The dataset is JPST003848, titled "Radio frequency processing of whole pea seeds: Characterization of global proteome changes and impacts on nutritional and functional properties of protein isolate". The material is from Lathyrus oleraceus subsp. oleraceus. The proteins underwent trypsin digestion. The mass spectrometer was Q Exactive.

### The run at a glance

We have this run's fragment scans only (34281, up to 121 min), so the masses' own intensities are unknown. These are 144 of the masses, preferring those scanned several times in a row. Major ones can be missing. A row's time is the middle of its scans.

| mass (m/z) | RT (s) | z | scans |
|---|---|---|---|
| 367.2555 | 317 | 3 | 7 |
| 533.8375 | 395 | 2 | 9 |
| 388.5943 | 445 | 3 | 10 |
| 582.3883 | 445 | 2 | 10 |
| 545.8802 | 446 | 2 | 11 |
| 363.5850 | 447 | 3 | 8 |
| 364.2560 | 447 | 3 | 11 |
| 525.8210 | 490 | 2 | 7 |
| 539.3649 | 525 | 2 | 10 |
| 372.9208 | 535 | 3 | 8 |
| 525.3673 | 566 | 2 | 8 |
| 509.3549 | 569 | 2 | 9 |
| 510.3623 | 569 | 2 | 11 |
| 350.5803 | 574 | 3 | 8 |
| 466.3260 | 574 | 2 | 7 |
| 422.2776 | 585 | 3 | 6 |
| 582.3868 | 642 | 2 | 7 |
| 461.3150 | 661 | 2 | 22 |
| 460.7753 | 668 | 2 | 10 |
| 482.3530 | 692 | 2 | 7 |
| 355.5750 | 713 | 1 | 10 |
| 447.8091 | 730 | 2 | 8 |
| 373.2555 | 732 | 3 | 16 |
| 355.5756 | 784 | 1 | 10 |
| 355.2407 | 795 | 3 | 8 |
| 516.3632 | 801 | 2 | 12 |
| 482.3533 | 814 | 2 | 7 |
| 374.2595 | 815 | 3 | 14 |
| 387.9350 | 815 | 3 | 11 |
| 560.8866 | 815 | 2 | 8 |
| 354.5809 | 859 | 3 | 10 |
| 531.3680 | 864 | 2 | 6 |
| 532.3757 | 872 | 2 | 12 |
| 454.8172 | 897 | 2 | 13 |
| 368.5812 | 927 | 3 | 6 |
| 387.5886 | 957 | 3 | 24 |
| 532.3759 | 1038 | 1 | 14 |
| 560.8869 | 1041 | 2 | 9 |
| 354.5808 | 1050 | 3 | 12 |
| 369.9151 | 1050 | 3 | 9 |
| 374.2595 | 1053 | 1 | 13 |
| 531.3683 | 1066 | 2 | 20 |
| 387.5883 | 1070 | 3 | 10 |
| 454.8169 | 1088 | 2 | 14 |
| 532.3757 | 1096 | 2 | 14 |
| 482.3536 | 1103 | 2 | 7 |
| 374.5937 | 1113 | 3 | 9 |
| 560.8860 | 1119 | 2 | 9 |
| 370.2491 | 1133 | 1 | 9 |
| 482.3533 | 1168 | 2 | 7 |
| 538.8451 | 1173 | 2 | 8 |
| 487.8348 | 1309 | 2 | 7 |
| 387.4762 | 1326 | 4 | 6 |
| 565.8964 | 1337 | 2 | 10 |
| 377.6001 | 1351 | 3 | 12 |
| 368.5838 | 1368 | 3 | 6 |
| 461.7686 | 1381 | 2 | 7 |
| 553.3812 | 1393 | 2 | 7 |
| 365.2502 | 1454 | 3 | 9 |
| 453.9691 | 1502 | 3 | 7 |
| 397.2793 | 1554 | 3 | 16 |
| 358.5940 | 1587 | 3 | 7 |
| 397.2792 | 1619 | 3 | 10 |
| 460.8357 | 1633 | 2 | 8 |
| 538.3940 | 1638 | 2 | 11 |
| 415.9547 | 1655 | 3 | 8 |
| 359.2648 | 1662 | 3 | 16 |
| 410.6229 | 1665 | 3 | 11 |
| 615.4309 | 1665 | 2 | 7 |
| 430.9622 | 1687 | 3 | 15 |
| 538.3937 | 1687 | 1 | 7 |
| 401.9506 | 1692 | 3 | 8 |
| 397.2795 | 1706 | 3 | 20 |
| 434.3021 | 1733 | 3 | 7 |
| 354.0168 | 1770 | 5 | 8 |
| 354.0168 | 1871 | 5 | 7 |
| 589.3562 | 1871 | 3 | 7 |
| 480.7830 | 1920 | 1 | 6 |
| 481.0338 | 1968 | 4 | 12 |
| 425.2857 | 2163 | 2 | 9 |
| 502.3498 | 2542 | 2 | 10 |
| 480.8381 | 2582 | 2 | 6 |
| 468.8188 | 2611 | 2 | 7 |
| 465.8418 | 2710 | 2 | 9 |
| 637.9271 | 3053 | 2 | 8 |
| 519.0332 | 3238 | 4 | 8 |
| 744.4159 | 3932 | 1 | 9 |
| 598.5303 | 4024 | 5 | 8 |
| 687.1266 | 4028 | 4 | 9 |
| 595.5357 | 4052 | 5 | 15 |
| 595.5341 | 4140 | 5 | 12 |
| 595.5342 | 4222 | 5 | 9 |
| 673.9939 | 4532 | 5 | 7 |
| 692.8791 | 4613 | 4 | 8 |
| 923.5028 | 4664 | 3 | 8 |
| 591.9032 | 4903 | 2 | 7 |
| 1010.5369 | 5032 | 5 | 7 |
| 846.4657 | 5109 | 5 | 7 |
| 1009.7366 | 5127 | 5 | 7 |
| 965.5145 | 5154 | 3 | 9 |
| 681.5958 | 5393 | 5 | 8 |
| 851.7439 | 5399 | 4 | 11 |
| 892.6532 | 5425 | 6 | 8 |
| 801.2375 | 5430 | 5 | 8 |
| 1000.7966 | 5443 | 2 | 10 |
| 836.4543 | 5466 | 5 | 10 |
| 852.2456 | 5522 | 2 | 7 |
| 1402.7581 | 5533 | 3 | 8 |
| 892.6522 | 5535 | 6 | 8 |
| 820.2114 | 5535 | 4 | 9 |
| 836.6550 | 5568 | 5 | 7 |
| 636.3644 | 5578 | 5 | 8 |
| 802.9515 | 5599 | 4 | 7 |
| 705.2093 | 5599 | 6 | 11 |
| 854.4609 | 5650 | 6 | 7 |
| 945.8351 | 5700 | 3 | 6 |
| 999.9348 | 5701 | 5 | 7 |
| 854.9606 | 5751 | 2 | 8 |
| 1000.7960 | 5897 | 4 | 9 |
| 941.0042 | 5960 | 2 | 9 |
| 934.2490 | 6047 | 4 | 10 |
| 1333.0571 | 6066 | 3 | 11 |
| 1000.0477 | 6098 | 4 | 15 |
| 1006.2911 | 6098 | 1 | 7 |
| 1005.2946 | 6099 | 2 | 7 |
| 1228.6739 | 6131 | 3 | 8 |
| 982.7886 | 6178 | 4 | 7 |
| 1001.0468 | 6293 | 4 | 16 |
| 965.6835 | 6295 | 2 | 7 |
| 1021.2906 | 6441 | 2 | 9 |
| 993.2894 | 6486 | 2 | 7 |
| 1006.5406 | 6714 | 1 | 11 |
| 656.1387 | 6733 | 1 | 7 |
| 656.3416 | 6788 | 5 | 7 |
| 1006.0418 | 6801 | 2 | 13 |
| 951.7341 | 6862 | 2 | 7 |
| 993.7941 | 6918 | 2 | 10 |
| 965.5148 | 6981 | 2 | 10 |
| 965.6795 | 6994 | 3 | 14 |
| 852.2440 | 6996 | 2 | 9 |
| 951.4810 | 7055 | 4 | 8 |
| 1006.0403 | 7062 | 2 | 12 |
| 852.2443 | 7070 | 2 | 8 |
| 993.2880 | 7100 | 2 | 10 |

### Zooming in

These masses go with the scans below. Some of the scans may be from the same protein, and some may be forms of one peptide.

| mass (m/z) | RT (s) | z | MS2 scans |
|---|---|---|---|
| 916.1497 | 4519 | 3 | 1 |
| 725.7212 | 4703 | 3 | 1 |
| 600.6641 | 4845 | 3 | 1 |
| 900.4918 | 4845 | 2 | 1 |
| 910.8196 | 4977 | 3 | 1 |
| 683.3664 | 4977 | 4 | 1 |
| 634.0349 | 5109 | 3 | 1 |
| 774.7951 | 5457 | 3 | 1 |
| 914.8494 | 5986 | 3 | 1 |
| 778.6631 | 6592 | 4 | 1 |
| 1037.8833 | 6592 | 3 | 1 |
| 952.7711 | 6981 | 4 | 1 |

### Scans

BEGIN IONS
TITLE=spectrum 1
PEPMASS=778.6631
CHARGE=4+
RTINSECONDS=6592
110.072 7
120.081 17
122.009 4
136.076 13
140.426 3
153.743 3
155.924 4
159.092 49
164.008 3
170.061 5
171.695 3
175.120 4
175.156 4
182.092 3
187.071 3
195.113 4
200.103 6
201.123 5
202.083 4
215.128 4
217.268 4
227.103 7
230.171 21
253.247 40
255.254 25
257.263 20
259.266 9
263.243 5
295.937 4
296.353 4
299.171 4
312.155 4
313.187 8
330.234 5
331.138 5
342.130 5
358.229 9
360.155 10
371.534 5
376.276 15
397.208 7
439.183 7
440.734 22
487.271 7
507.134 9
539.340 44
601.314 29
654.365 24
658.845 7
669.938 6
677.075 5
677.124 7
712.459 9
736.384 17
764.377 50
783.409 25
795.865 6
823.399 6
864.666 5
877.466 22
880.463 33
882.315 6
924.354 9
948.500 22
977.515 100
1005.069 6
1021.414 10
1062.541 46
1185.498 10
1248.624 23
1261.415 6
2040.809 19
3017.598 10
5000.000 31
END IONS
Leading candidate: (+229.16)-QENYLANWIQALFNSLPPEDYK(+229.16)
Estimated confidence: very high, 99%
Protein: Phosphoglucomutase, chloroplastic (PGMP, Q9SM59)
Peak assignments:
y6 977.515
b4 764.377
imm W 159.092
b7 1062.541
y2 539.340
y5 880.463
b3 601.314
y4 783.409
y3 654.365
b8 1248.624
y5²⁺ 440.734
b5 877.466
b6 948.500
tag ion 230.171
a4 736.384
imm F 120.081
y1 376.276
imm Y 136.076
b1 358.229
internal-IQA 313.187
b2 487.271
internal-PE 227.103
internal-PPED 439.183
internal-QA 200.103
internal-SL 201.123
internal-PED 342.130
a1 330.234
internal-NS 202.083
internal-LAN 299.171
internal-PP 195.113

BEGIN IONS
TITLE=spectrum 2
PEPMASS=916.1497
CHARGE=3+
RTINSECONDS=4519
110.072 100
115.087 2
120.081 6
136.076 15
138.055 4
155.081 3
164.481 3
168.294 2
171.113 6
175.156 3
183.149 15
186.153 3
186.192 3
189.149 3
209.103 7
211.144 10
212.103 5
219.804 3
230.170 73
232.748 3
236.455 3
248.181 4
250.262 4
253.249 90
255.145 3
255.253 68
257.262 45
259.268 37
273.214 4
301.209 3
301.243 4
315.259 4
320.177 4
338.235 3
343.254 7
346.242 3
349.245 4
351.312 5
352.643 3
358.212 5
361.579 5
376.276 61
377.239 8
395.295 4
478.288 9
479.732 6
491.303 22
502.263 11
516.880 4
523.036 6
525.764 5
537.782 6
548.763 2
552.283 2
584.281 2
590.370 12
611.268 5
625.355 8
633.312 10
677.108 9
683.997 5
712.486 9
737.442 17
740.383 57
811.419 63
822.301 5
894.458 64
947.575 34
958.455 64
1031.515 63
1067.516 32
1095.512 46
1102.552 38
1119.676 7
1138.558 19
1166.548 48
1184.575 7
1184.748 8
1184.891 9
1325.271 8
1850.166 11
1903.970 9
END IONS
Leading candidate: (+229.16)-FTFDAM(+15.99)HAVAGAYATPIFVDK(+229.16)
Estimated confidence: very high, 99%
Protein: Phosphoglucomutase, chloroplastic (PGMP, Q9SM59)
Peak assignments:
imm H 110.072
tag ion 230.170
b6-CH4SO 894.458
b6 958.455
b7-CH4SO 1031.515
b5 811.419
y1 376.276
b4 740.383
b8 1166.548
b7 1095.512
b8-CH4SO 1102.552
y6 947.575
a7 1067.516
y2 491.303
a8 1138.558
y4 737.442
imm Y 136.076
internal-PI-CO 183.149
y3 590.370
b9²⁺ 633.312
internal-PI 211.144
b2 478.288
b3 625.355
b1 377.239
internal-HA 209.103
internal-AV 171.113
imm F 120.081
internal-PIF 358.212
a1 349.245

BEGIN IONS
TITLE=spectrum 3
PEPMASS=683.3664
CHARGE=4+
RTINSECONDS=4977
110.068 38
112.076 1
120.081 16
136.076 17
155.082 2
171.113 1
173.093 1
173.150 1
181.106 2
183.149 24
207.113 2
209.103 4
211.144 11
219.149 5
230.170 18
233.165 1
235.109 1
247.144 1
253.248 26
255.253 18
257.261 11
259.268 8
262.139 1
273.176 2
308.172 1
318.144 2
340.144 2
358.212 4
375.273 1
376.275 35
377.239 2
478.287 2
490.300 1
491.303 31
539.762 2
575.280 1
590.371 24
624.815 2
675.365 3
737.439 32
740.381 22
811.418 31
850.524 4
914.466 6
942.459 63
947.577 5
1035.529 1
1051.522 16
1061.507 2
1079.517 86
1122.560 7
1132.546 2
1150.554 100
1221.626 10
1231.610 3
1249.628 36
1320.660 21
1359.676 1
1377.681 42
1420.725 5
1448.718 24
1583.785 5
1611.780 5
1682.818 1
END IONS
Compared with scan 2, the neutral mass is about 15.99 Da lighter. Shared peaks include scan 2's b2, b4, b5, y1, y2, y3, y4 and y6. Moved by the same mass: scan 2's b6 to 942.459, b7 to 1079.517, b8 to 1150.554.
Leading candidate: (+229.16)-FTFDAMHAVAGAYATPIFVDK(+229.16)
Estimated confidence: very high, 99%
Protein: Phosphoglucomutase, chloroplastic (PGMP, Q9SM59)
Peak assignments:
b8 1150.554
b7 1079.517
b6 942.459
b11 1377.681
b9 1249.628
y1 376.275
y4 737.439
y2 491.303
b5 811.418
b12 1448.718
y3 590.371
internal-PI-CO 183.149
b4 740.381
b10 1320.660
tag ion 230.170
imm Y 136.076
imm F 120.081
a7 1051.522
internal-PI 211.144
a9 1221.626
a8 1122.560
a6 914.466
a13 1583.785
internal-FV-CO 219.149
a12 1420.725
y6 947.577
b13 1611.780
y5 850.524
internal-PIF 358.212
internal-HA 209.103
b9-H2O 1231.610
b1 377.239
internal-HA-CO 181.106
b2 478.287
b8-H2O 1132.546
internal-AMH 340.144
internal-AY-CO 207.113
b7-H2O 1061.507
internal-AT-H2O 155.082
internal-AT 173.093
b11-H2O 1359.676
internal-AY 235.109
b14 1682.818
internal-HAV 308.172
internal-FV 247.144
internal-AV 171.113

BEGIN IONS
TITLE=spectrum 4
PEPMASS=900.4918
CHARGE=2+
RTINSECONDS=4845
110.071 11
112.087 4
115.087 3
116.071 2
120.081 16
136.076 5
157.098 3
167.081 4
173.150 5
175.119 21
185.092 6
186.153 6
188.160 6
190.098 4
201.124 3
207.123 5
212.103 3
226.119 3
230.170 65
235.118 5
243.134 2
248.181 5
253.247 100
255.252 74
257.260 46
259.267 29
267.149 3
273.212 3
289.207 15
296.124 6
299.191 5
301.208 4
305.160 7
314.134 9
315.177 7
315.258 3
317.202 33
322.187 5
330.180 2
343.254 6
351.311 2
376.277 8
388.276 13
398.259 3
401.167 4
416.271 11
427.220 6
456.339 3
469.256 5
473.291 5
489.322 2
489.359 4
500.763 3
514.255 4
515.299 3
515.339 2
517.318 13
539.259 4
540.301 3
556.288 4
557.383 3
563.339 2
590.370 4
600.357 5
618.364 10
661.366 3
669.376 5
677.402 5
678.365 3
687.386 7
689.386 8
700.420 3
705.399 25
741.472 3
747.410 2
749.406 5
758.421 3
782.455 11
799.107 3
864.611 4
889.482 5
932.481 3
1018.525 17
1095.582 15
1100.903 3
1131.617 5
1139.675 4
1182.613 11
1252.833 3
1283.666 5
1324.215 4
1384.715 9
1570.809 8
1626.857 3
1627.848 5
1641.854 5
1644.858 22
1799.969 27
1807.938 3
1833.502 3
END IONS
Leading candidate: (+229.16)-SVTTSPSELLSFFR
Estimated confidence: very high, 99%
Protein: Pyruvate dehydrogenase E1 component subunit alpha, mitochondrial (P52902)
Peak assignments:
tag ion 230.170
b1 317.202
parent 1799.969
b5 705.399
y1 175.119
b8 1018.525
imm F 120.081
a1 289.207
y9 1095.582
b3 517.318
a2 388.276
y10 1182.613
y6 782.455
b2 416.271
b4 618.364
y12 1384.715
internal-PSE 314.134
b5-H2O 687.386
y2-NH3 305.160
internal-PSEL 427.220
internal-PSE-H2O 296.124
a5 677.402
y5 669.376
y11 1283.666
y3 469.256
b4-H2O 600.357
b9 1131.617
b7 889.482
y2 322.187
internal-SPSE 401.167
imm R-NH3 112.087
y4 556.288
y4-NH3 539.259
a4 590.370
b2-H2O 398.259
internal-PSELL 540.301
a3 489.322

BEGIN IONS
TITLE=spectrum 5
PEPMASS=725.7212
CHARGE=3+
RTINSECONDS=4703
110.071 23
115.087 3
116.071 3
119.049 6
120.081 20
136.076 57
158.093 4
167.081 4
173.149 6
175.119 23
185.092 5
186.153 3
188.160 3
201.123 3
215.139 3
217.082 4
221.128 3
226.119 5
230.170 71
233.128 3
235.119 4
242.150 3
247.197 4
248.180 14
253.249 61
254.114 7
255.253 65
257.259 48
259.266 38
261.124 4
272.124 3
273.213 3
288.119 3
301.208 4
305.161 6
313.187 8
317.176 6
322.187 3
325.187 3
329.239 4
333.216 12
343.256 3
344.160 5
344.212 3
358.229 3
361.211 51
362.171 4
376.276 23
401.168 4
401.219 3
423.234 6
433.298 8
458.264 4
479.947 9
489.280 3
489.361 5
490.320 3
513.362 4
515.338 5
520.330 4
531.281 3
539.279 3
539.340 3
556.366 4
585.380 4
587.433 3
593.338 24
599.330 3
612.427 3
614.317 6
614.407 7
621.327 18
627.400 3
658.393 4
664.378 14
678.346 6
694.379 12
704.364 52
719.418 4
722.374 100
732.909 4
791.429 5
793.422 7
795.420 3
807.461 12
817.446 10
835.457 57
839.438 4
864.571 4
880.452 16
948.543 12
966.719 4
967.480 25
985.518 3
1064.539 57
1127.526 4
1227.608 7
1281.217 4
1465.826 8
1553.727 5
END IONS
Leading candidate: (+229.16)-MPYTILYPSSEAGLTFR
Estimated confidence: very high, 99%
Protein: Lipoxygenase (KIW84_045817, A0A9D4XJZ1)
Peak assignments:
b4 722.374
tag ion 230.170
y10 1064.539
b5 835.457
imm Y 136.076
b4-H2O 704.364
b1 361.211
y9 967.480
y5 593.338
y1 175.119
imm F 120.081
b3 621.327
y8 880.452
y6 664.378
b6 948.543
a4 694.379
a5 807.461
a1 333.216
b5-H2O 817.446
y7 793.422
y11 1227.608
internal-PSS-H2O 254.114
y2-NH3 305.161
y3 423.234
internal-PS 185.092
internal-PYT-H2O 344.160
internal-SE 217.082
y1-NH3 158.093
internal-PS-H2O 167.081
internal-PY 261.124
internal-PSSE 401.168
b2 458.264
internal-PYT 362.171
internal-PY-CO 233.128
y2 322.187
internal-PSS 272.124
internal-AGL 242.150
internal-TI 215.139
internal-SEA 288.119

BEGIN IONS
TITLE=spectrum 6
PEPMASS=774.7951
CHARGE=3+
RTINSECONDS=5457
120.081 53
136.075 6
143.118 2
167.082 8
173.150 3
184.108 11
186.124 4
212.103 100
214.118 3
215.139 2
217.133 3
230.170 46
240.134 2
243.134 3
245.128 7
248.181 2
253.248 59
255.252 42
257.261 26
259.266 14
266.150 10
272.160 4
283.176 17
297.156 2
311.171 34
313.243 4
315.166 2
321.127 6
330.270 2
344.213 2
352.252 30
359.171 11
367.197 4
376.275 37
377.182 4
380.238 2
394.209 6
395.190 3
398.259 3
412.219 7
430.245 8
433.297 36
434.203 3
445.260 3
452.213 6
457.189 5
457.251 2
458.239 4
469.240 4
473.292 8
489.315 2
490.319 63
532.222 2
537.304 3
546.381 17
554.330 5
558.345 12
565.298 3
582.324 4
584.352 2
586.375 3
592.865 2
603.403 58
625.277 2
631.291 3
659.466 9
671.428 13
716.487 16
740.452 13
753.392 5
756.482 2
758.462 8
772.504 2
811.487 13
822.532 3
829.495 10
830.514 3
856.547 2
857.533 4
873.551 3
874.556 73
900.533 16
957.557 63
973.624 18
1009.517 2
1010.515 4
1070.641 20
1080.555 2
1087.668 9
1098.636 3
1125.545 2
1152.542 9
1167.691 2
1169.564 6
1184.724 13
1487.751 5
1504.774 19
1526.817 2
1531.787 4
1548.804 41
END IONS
Leading candidate: (+229.16)-NTLISAAGIIESTYLLGK(+229.16)
Estimated confidence: very high, 99%
Protein: Lipoxygenase (KIW84_045817, A0A9D4XJZ1)
Peak assignments:
b8 957.557
tag ion 230.170
y1 376.275
y2 433.297
b9 1070.641
y3 546.381
b7 900.533
b6-H2O 811.487
b4 671.428
b5-H2O 740.452
b3 558.345
b6 829.495
y4 659.466
b5 758.462
imm Y 136.075
internal-ISA 272.160
b2 445.260
y5 822.532
b1 344.213

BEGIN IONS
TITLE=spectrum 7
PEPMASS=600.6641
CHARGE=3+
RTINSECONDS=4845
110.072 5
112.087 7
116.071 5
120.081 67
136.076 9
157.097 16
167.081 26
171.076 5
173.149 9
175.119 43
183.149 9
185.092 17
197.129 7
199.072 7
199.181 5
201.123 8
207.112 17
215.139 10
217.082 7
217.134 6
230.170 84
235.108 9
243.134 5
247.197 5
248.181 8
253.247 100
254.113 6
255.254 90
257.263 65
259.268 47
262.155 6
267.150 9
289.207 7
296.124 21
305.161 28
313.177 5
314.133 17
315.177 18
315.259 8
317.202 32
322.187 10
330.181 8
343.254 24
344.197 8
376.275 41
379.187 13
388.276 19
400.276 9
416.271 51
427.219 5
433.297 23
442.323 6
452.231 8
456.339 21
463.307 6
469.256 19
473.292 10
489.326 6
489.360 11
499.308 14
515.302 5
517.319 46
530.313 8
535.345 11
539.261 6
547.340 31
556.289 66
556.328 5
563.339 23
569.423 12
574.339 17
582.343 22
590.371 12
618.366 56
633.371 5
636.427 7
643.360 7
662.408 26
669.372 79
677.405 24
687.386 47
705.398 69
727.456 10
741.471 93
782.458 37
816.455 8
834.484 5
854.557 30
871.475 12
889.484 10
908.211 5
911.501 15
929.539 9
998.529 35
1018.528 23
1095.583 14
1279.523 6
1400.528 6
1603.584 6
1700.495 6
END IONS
The same neutral mass as scan 4, in a different charge state and at about the same time. Shared peaks include scan 4's b8, y1, y2, y3, y4, y5, y6 and y9.
Leading candidate: (+229.16)-SVTTSPSELLSFFR
Estimated confidence: very high, 99%
Protein: Pyruvate dehydrogenase E1 component subunit alpha, mitochondrial (P52902)
Peak assignments:
tag ion 230.170
y5 669.372
b5 705.398
imm F 120.081
y4 556.289
b4 618.366
b2 416.271
b5-H2O 687.386
b3 517.319
y1 175.119
y6 782.458
y8 998.529
b1 317.202
y2-NH3 305.161
a5 677.405
b8 1018.528
internal-PSE-H2O 296.124
y3 469.256
a2 388.276
internal-PSE 314.133
y7 911.501
b3-H2O 499.308
y9 1095.583
b7-H2O 871.475
a4 590.371
b7 889.484
y2 322.187
y3-NH3 452.231
a1 289.207
imm R-NH3 112.087
a3 489.326
y4-NH3 539.261
internal-PSEL 427.219

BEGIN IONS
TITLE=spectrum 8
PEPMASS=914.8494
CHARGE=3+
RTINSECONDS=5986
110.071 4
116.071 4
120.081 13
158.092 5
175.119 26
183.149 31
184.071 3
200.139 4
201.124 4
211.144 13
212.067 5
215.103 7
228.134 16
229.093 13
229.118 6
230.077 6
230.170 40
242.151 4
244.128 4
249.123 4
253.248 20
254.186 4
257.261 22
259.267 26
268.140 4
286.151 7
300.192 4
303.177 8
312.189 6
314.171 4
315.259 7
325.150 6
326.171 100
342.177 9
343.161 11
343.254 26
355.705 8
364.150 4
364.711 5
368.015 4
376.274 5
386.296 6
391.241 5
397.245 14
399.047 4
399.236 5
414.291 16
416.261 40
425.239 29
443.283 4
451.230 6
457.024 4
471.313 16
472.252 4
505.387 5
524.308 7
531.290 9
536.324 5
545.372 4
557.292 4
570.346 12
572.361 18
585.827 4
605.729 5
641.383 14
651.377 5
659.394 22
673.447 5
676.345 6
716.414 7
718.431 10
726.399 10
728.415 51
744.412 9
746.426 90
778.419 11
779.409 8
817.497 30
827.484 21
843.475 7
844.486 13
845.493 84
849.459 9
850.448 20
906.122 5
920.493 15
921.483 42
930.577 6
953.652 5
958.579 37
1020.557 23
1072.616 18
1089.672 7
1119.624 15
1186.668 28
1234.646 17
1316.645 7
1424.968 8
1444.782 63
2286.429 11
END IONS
Leading candidate: (+229.16)-LAGTSSVINNLPLDVVAATFNLQR
Estimated confidence: very high, 99%
Protein: Legumin A2 (LEGA2, P15838) (or a close relative)
Peak assignments:
internal-PLD 326.171
b6 746.426
b7 845.493
b6-H2O 728.415
y3 416.261
tag ion 230.170
b8 958.579
internal-LP-CO 183.149
a7 817.497
internal-PLDV 425.239
b10 1186.668
b1 343.254
y1 175.119
b5 659.394
b7-H2O 827.484
b4 572.361
b9 1072.616
b2 414.291
b3 471.313
internal-IN 228.134
y8 920.493
b5-H2O 641.383
imm F 120.081
internal-LP 211.144
internal-NN 229.093
y6 778.419
a6 718.431
y7 849.459
internal-INN 342.177
y2 303.177
internal-PLDVV 524.308
a1 315.259
internal-DV 215.103
y2-NH3 286.151
a8 930.577
internal-LD 229.118
a2 386.296
y3-NH3 399.236
y1-NH3 158.092
internal-LQ 242.151
internal-LD-CO 201.124
internal-SVI 300.192
internal-DVV 314.171
internal-IN-CO 200.139
internal-TF 249.123
internal-AAT 244.128

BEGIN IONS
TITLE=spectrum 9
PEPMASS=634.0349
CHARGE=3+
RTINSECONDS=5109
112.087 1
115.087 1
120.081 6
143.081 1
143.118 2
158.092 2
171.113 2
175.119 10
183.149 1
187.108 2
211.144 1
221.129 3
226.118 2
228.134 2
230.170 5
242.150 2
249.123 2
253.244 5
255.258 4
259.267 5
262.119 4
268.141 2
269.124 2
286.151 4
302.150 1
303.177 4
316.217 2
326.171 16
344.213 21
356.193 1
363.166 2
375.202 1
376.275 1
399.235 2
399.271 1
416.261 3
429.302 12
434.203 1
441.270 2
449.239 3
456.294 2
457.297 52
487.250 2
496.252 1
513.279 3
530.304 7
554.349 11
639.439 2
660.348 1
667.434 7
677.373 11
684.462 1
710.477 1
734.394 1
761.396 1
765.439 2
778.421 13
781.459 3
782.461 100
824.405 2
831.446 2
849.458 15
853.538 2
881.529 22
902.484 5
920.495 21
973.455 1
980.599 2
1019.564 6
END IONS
Relative to scan 8, this peptide measures about 842.44 Da lighter. Recurring here: scan 8's y1, y2, y3, y6, y7 and y8.
Leading candidate: (+229.16)-NLPLDVVAATFNLQR
Estimated confidence: very high, 99%
Protein: Legumin A2 (LEGA2, P15838) (or a close relative)
Peak assignments:
b5 782.461
b2 457.297
b6 881.529
b1 344.213
y8 920.495
internal-PLD 326.171
y7 849.458
y6 778.421
a2 429.302
y5 677.373
b3 554.349
y1 175.119
b4 667.434
y4 530.304
y9 1019.564
imm F 120.081
tag ion 230.170
y8-H2O 902.484
y2-NH3 286.151
y2 303.177
internal-FN 262.119
internal-TF-CO 221.129
y3 416.261
y4-NH3 513.279
internal-TF 249.123
internal-VA 171.113
internal-TFN 363.166
y3-NH3 399.235
y1-NH3 158.092
b5-NH3 765.439
a1 316.217
a6 853.538
y7-H2O 831.446
internal-LQ 242.150
internal-VA-CO 143.118
a4 639.439
internal-NL 228.134
b7 980.599
internal-LP-CO 183.149
internal-AA 143.081
internal-AA-CO 115.087
internal-ATFN 434.203
y5-NH3 660.348
imm R-NH3 112.087
internal-NLQ 356.193
y6-NH3 761.396
internal-FNL 375.202
internal-LP 211.144

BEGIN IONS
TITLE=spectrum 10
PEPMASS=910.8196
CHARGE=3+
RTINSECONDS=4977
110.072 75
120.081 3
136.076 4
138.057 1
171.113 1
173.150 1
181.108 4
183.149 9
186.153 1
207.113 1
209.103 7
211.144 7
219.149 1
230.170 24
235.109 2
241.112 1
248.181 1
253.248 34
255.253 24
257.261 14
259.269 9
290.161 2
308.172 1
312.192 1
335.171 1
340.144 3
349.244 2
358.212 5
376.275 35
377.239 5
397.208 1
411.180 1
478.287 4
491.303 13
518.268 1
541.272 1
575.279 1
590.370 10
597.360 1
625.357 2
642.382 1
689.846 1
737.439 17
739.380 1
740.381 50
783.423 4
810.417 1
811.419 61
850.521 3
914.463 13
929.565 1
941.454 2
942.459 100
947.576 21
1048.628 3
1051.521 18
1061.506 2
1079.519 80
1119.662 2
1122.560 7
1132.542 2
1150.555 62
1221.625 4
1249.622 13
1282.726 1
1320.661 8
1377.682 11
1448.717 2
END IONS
Same neutral mass as scan 3, in a different charge state and at about the same time. Shared peaks include scan 3's b11, b12, y1, y2, y3, y4, y5 and y6.
Leading candidate: (+229.16)-FTFDAMHAVAGAYATPIFVDK(+229.16)
Estimated confidence: very high, 99%
Protein: Phosphoglucomutase, chloroplastic (PGMP, Q9SM59)
Peak assignments:
b6 942.459
b7 1079.519
imm H 110.072
b8 1150.555
b5 811.419
b4 740.381
y1 376.275
tag ion 230.170
y6 947.576
a7 1051.521
y4 737.439
y2 491.303
b9 1249.622
a6 914.463
b11 1377.682
y3 590.370
internal-PI-CO 183.149
b10 1320.661
internal-HA 209.103
a8 1122.560
internal-PI 211.144
b1 377.239
internal-PIF 358.212
a9 1221.625
imm Y 136.076
b2 478.287
a5 783.423
internal-HA-CO 181.108
y7 1048.628
y5 850.521
imm F 120.081
internal-AMH 340.144
b3 625.357
b7-H2O 1061.506
y8 1119.662
internal-AY 235.109
a1 349.244
b8-H2O 1132.542
b12 1448.717
internal-HAV 308.172
internal-AV 171.113
y6-H2O 929.565
internal-TPI 312.192
internal-AY-CO 207.113
y9 1282.726
a3 597.360
internal-AMHA 411.180

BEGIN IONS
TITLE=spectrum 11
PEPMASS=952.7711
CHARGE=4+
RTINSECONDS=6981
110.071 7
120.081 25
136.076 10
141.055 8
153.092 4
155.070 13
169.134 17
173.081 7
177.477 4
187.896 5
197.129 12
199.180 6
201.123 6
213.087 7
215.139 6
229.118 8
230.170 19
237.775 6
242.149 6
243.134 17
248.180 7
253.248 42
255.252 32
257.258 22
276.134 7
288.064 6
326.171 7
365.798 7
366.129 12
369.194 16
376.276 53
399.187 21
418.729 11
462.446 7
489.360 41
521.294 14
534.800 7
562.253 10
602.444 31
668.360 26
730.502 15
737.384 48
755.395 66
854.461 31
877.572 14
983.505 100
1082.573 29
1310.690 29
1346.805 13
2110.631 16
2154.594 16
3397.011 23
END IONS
Leading candidate: (+229.16)-FGSFSVEVIDPVSDYLELLETVFDFQLIK(+229.16)
Estimated confidence: high, 90%
Protein: Phosphoglucomutase, chloroplastic (PGMP, Q9SM59)
Peak assignments:
b7 983.505
b5 755.395
y1 376.276
b5-H2O 737.384
y2 489.360
y3 602.444
b6 854.461
b8 1082.573
b10 1310.690
b4 668.360
imm F 120.081
internal-DPVS 399.187
tag ion 230.170
internal-PV-CO 169.134
internal-LE 243.134
y4 730.502
y5 877.572
b3 521.294
internal-PV 197.129
internal-SDY 366.129
internal-PVSDY 562.253
imm Y 136.076
internal-VE 229.118
internal-FQ 276.134
internal-IDP 326.171
internal-DP 213.087
internal-LE-CO 215.139
internal-QL 242.149
internal-TV 201.123

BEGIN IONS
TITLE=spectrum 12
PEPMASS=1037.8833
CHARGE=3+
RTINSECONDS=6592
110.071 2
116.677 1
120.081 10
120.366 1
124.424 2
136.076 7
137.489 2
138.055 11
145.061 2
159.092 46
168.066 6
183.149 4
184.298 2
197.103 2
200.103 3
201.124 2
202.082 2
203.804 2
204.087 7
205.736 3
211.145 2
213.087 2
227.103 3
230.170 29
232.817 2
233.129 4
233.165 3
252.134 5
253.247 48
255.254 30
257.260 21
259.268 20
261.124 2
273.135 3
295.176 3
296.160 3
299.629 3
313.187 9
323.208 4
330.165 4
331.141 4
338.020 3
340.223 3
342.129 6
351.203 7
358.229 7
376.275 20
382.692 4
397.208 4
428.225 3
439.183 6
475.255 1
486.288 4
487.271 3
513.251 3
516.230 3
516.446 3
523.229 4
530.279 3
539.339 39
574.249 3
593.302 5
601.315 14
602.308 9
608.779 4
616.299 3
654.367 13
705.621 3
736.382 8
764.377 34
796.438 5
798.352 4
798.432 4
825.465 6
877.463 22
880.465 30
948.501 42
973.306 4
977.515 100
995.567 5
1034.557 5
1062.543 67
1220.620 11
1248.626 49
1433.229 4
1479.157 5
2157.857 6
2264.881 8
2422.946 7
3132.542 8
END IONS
Same neutral mass as scan 1, at another charge and at about the same time. Recurring here: that scan's b6, b7, b8, y1, y2, y3, y5 and y6.
Leading candidate: (+229.16)-QENYLANWIQALFNSLPPEDYK(+229.16)
Estimated confidence: very high, 99%
Protein: Phosphoglucomutase, chloroplastic (PGMP, Q9SM59)
Peak assignments:
y6 977.515
b7 1062.543
b8 1248.626
imm W 159.092
b6 948.501
y2 539.339
b4 764.377
y5 880.465
tag ion 230.170
b5 877.463
y1 376.275
b3 601.315
y3 654.367
a8 1220.620
imm F 120.081
internal-IQA 313.187
a4 736.382
b1 358.229
imm Y 136.076
internal-PED 342.129
internal-PPED 439.183
internal-LP-CO 183.149
b2 487.271
internal-PE 227.103
internal-QA 200.103
internal-NS 202.082
internal-SL 201.124
internal-LP 211.145

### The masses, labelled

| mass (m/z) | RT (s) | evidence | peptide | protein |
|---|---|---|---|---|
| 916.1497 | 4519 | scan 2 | (+229.16)-FTFDAM(+15.99)HAVAGAYATPIFVDK(+229.16) | PGMP |
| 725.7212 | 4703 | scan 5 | (+229.16)-MPYTILYPSSEAGLTFR | Lipoxygenase (A0A9D4XJZ1) |
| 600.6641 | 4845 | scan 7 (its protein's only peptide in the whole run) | (+229.16)-SVTTSPSELLSFFR | Pyruvate dehydrogenase E1 component subunit alpha, mitochondrial (P52902) (rests on one peptide) |
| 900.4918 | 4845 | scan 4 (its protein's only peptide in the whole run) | (+229.16)-SVTTSPSELLSFFR | Pyruvate dehydrogenase E1 component subunit alpha, mitochondrial (P52902) (rests on one peptide) |
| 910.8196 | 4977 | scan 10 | (+229.16)-FTFDAMHAVAGAYATPIFVDK(+229.16) | PGMP |
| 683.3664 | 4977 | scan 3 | (+229.16)-FTFDAMHAVAGAYATPIFVDK(+229.16) | PGMP |
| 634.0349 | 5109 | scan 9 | (+229.16)-NLPLDVVAATFNLQR | LEGA2 (or a close relative) |
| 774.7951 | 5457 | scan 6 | (+229.16)-NTLISAAGIIESTYLLGK(+229.16) | Lipoxygenase (A0A9D4XJZ1) |
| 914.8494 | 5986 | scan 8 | (+229.16)-LAGTSSVINNLPLDVVAATFNLQR | LEGA2 (or a close relative) |
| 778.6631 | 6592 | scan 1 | (+229.16)-QENYLANWIQALFNSLPPEDYK(+229.16) | PGMP |
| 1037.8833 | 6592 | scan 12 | (+229.16)-QENYLANWIQALFNSLPPEDYK(+229.16) | PGMP |
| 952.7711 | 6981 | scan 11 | (+229.16)-FGSFSVEVIDPVSDYLELLETVFDFQLIK(+229.16) | PGMP |

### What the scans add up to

- Scans 1, 2, 3, 10, 11 and 12: 3 peptides of Phosphoglucomutase, chloroplastic (PGMP, Q9SM59). These scans cover residues 99-120, 242-270 and 280-300 of its 626 residues.
- Scans 5 and 6: 2 peptides of Lipoxygenase (KIW84_045817, A0A9D4XJZ1). These scans cover residues 531-548 and 802-818 of its 826 residues.
- Scans 8 and 9: 2 peptides of Legumin A2 (LEGA2, P15838). These scans cover residues 470-493 of its 520 residues. Each could also come from a close relative.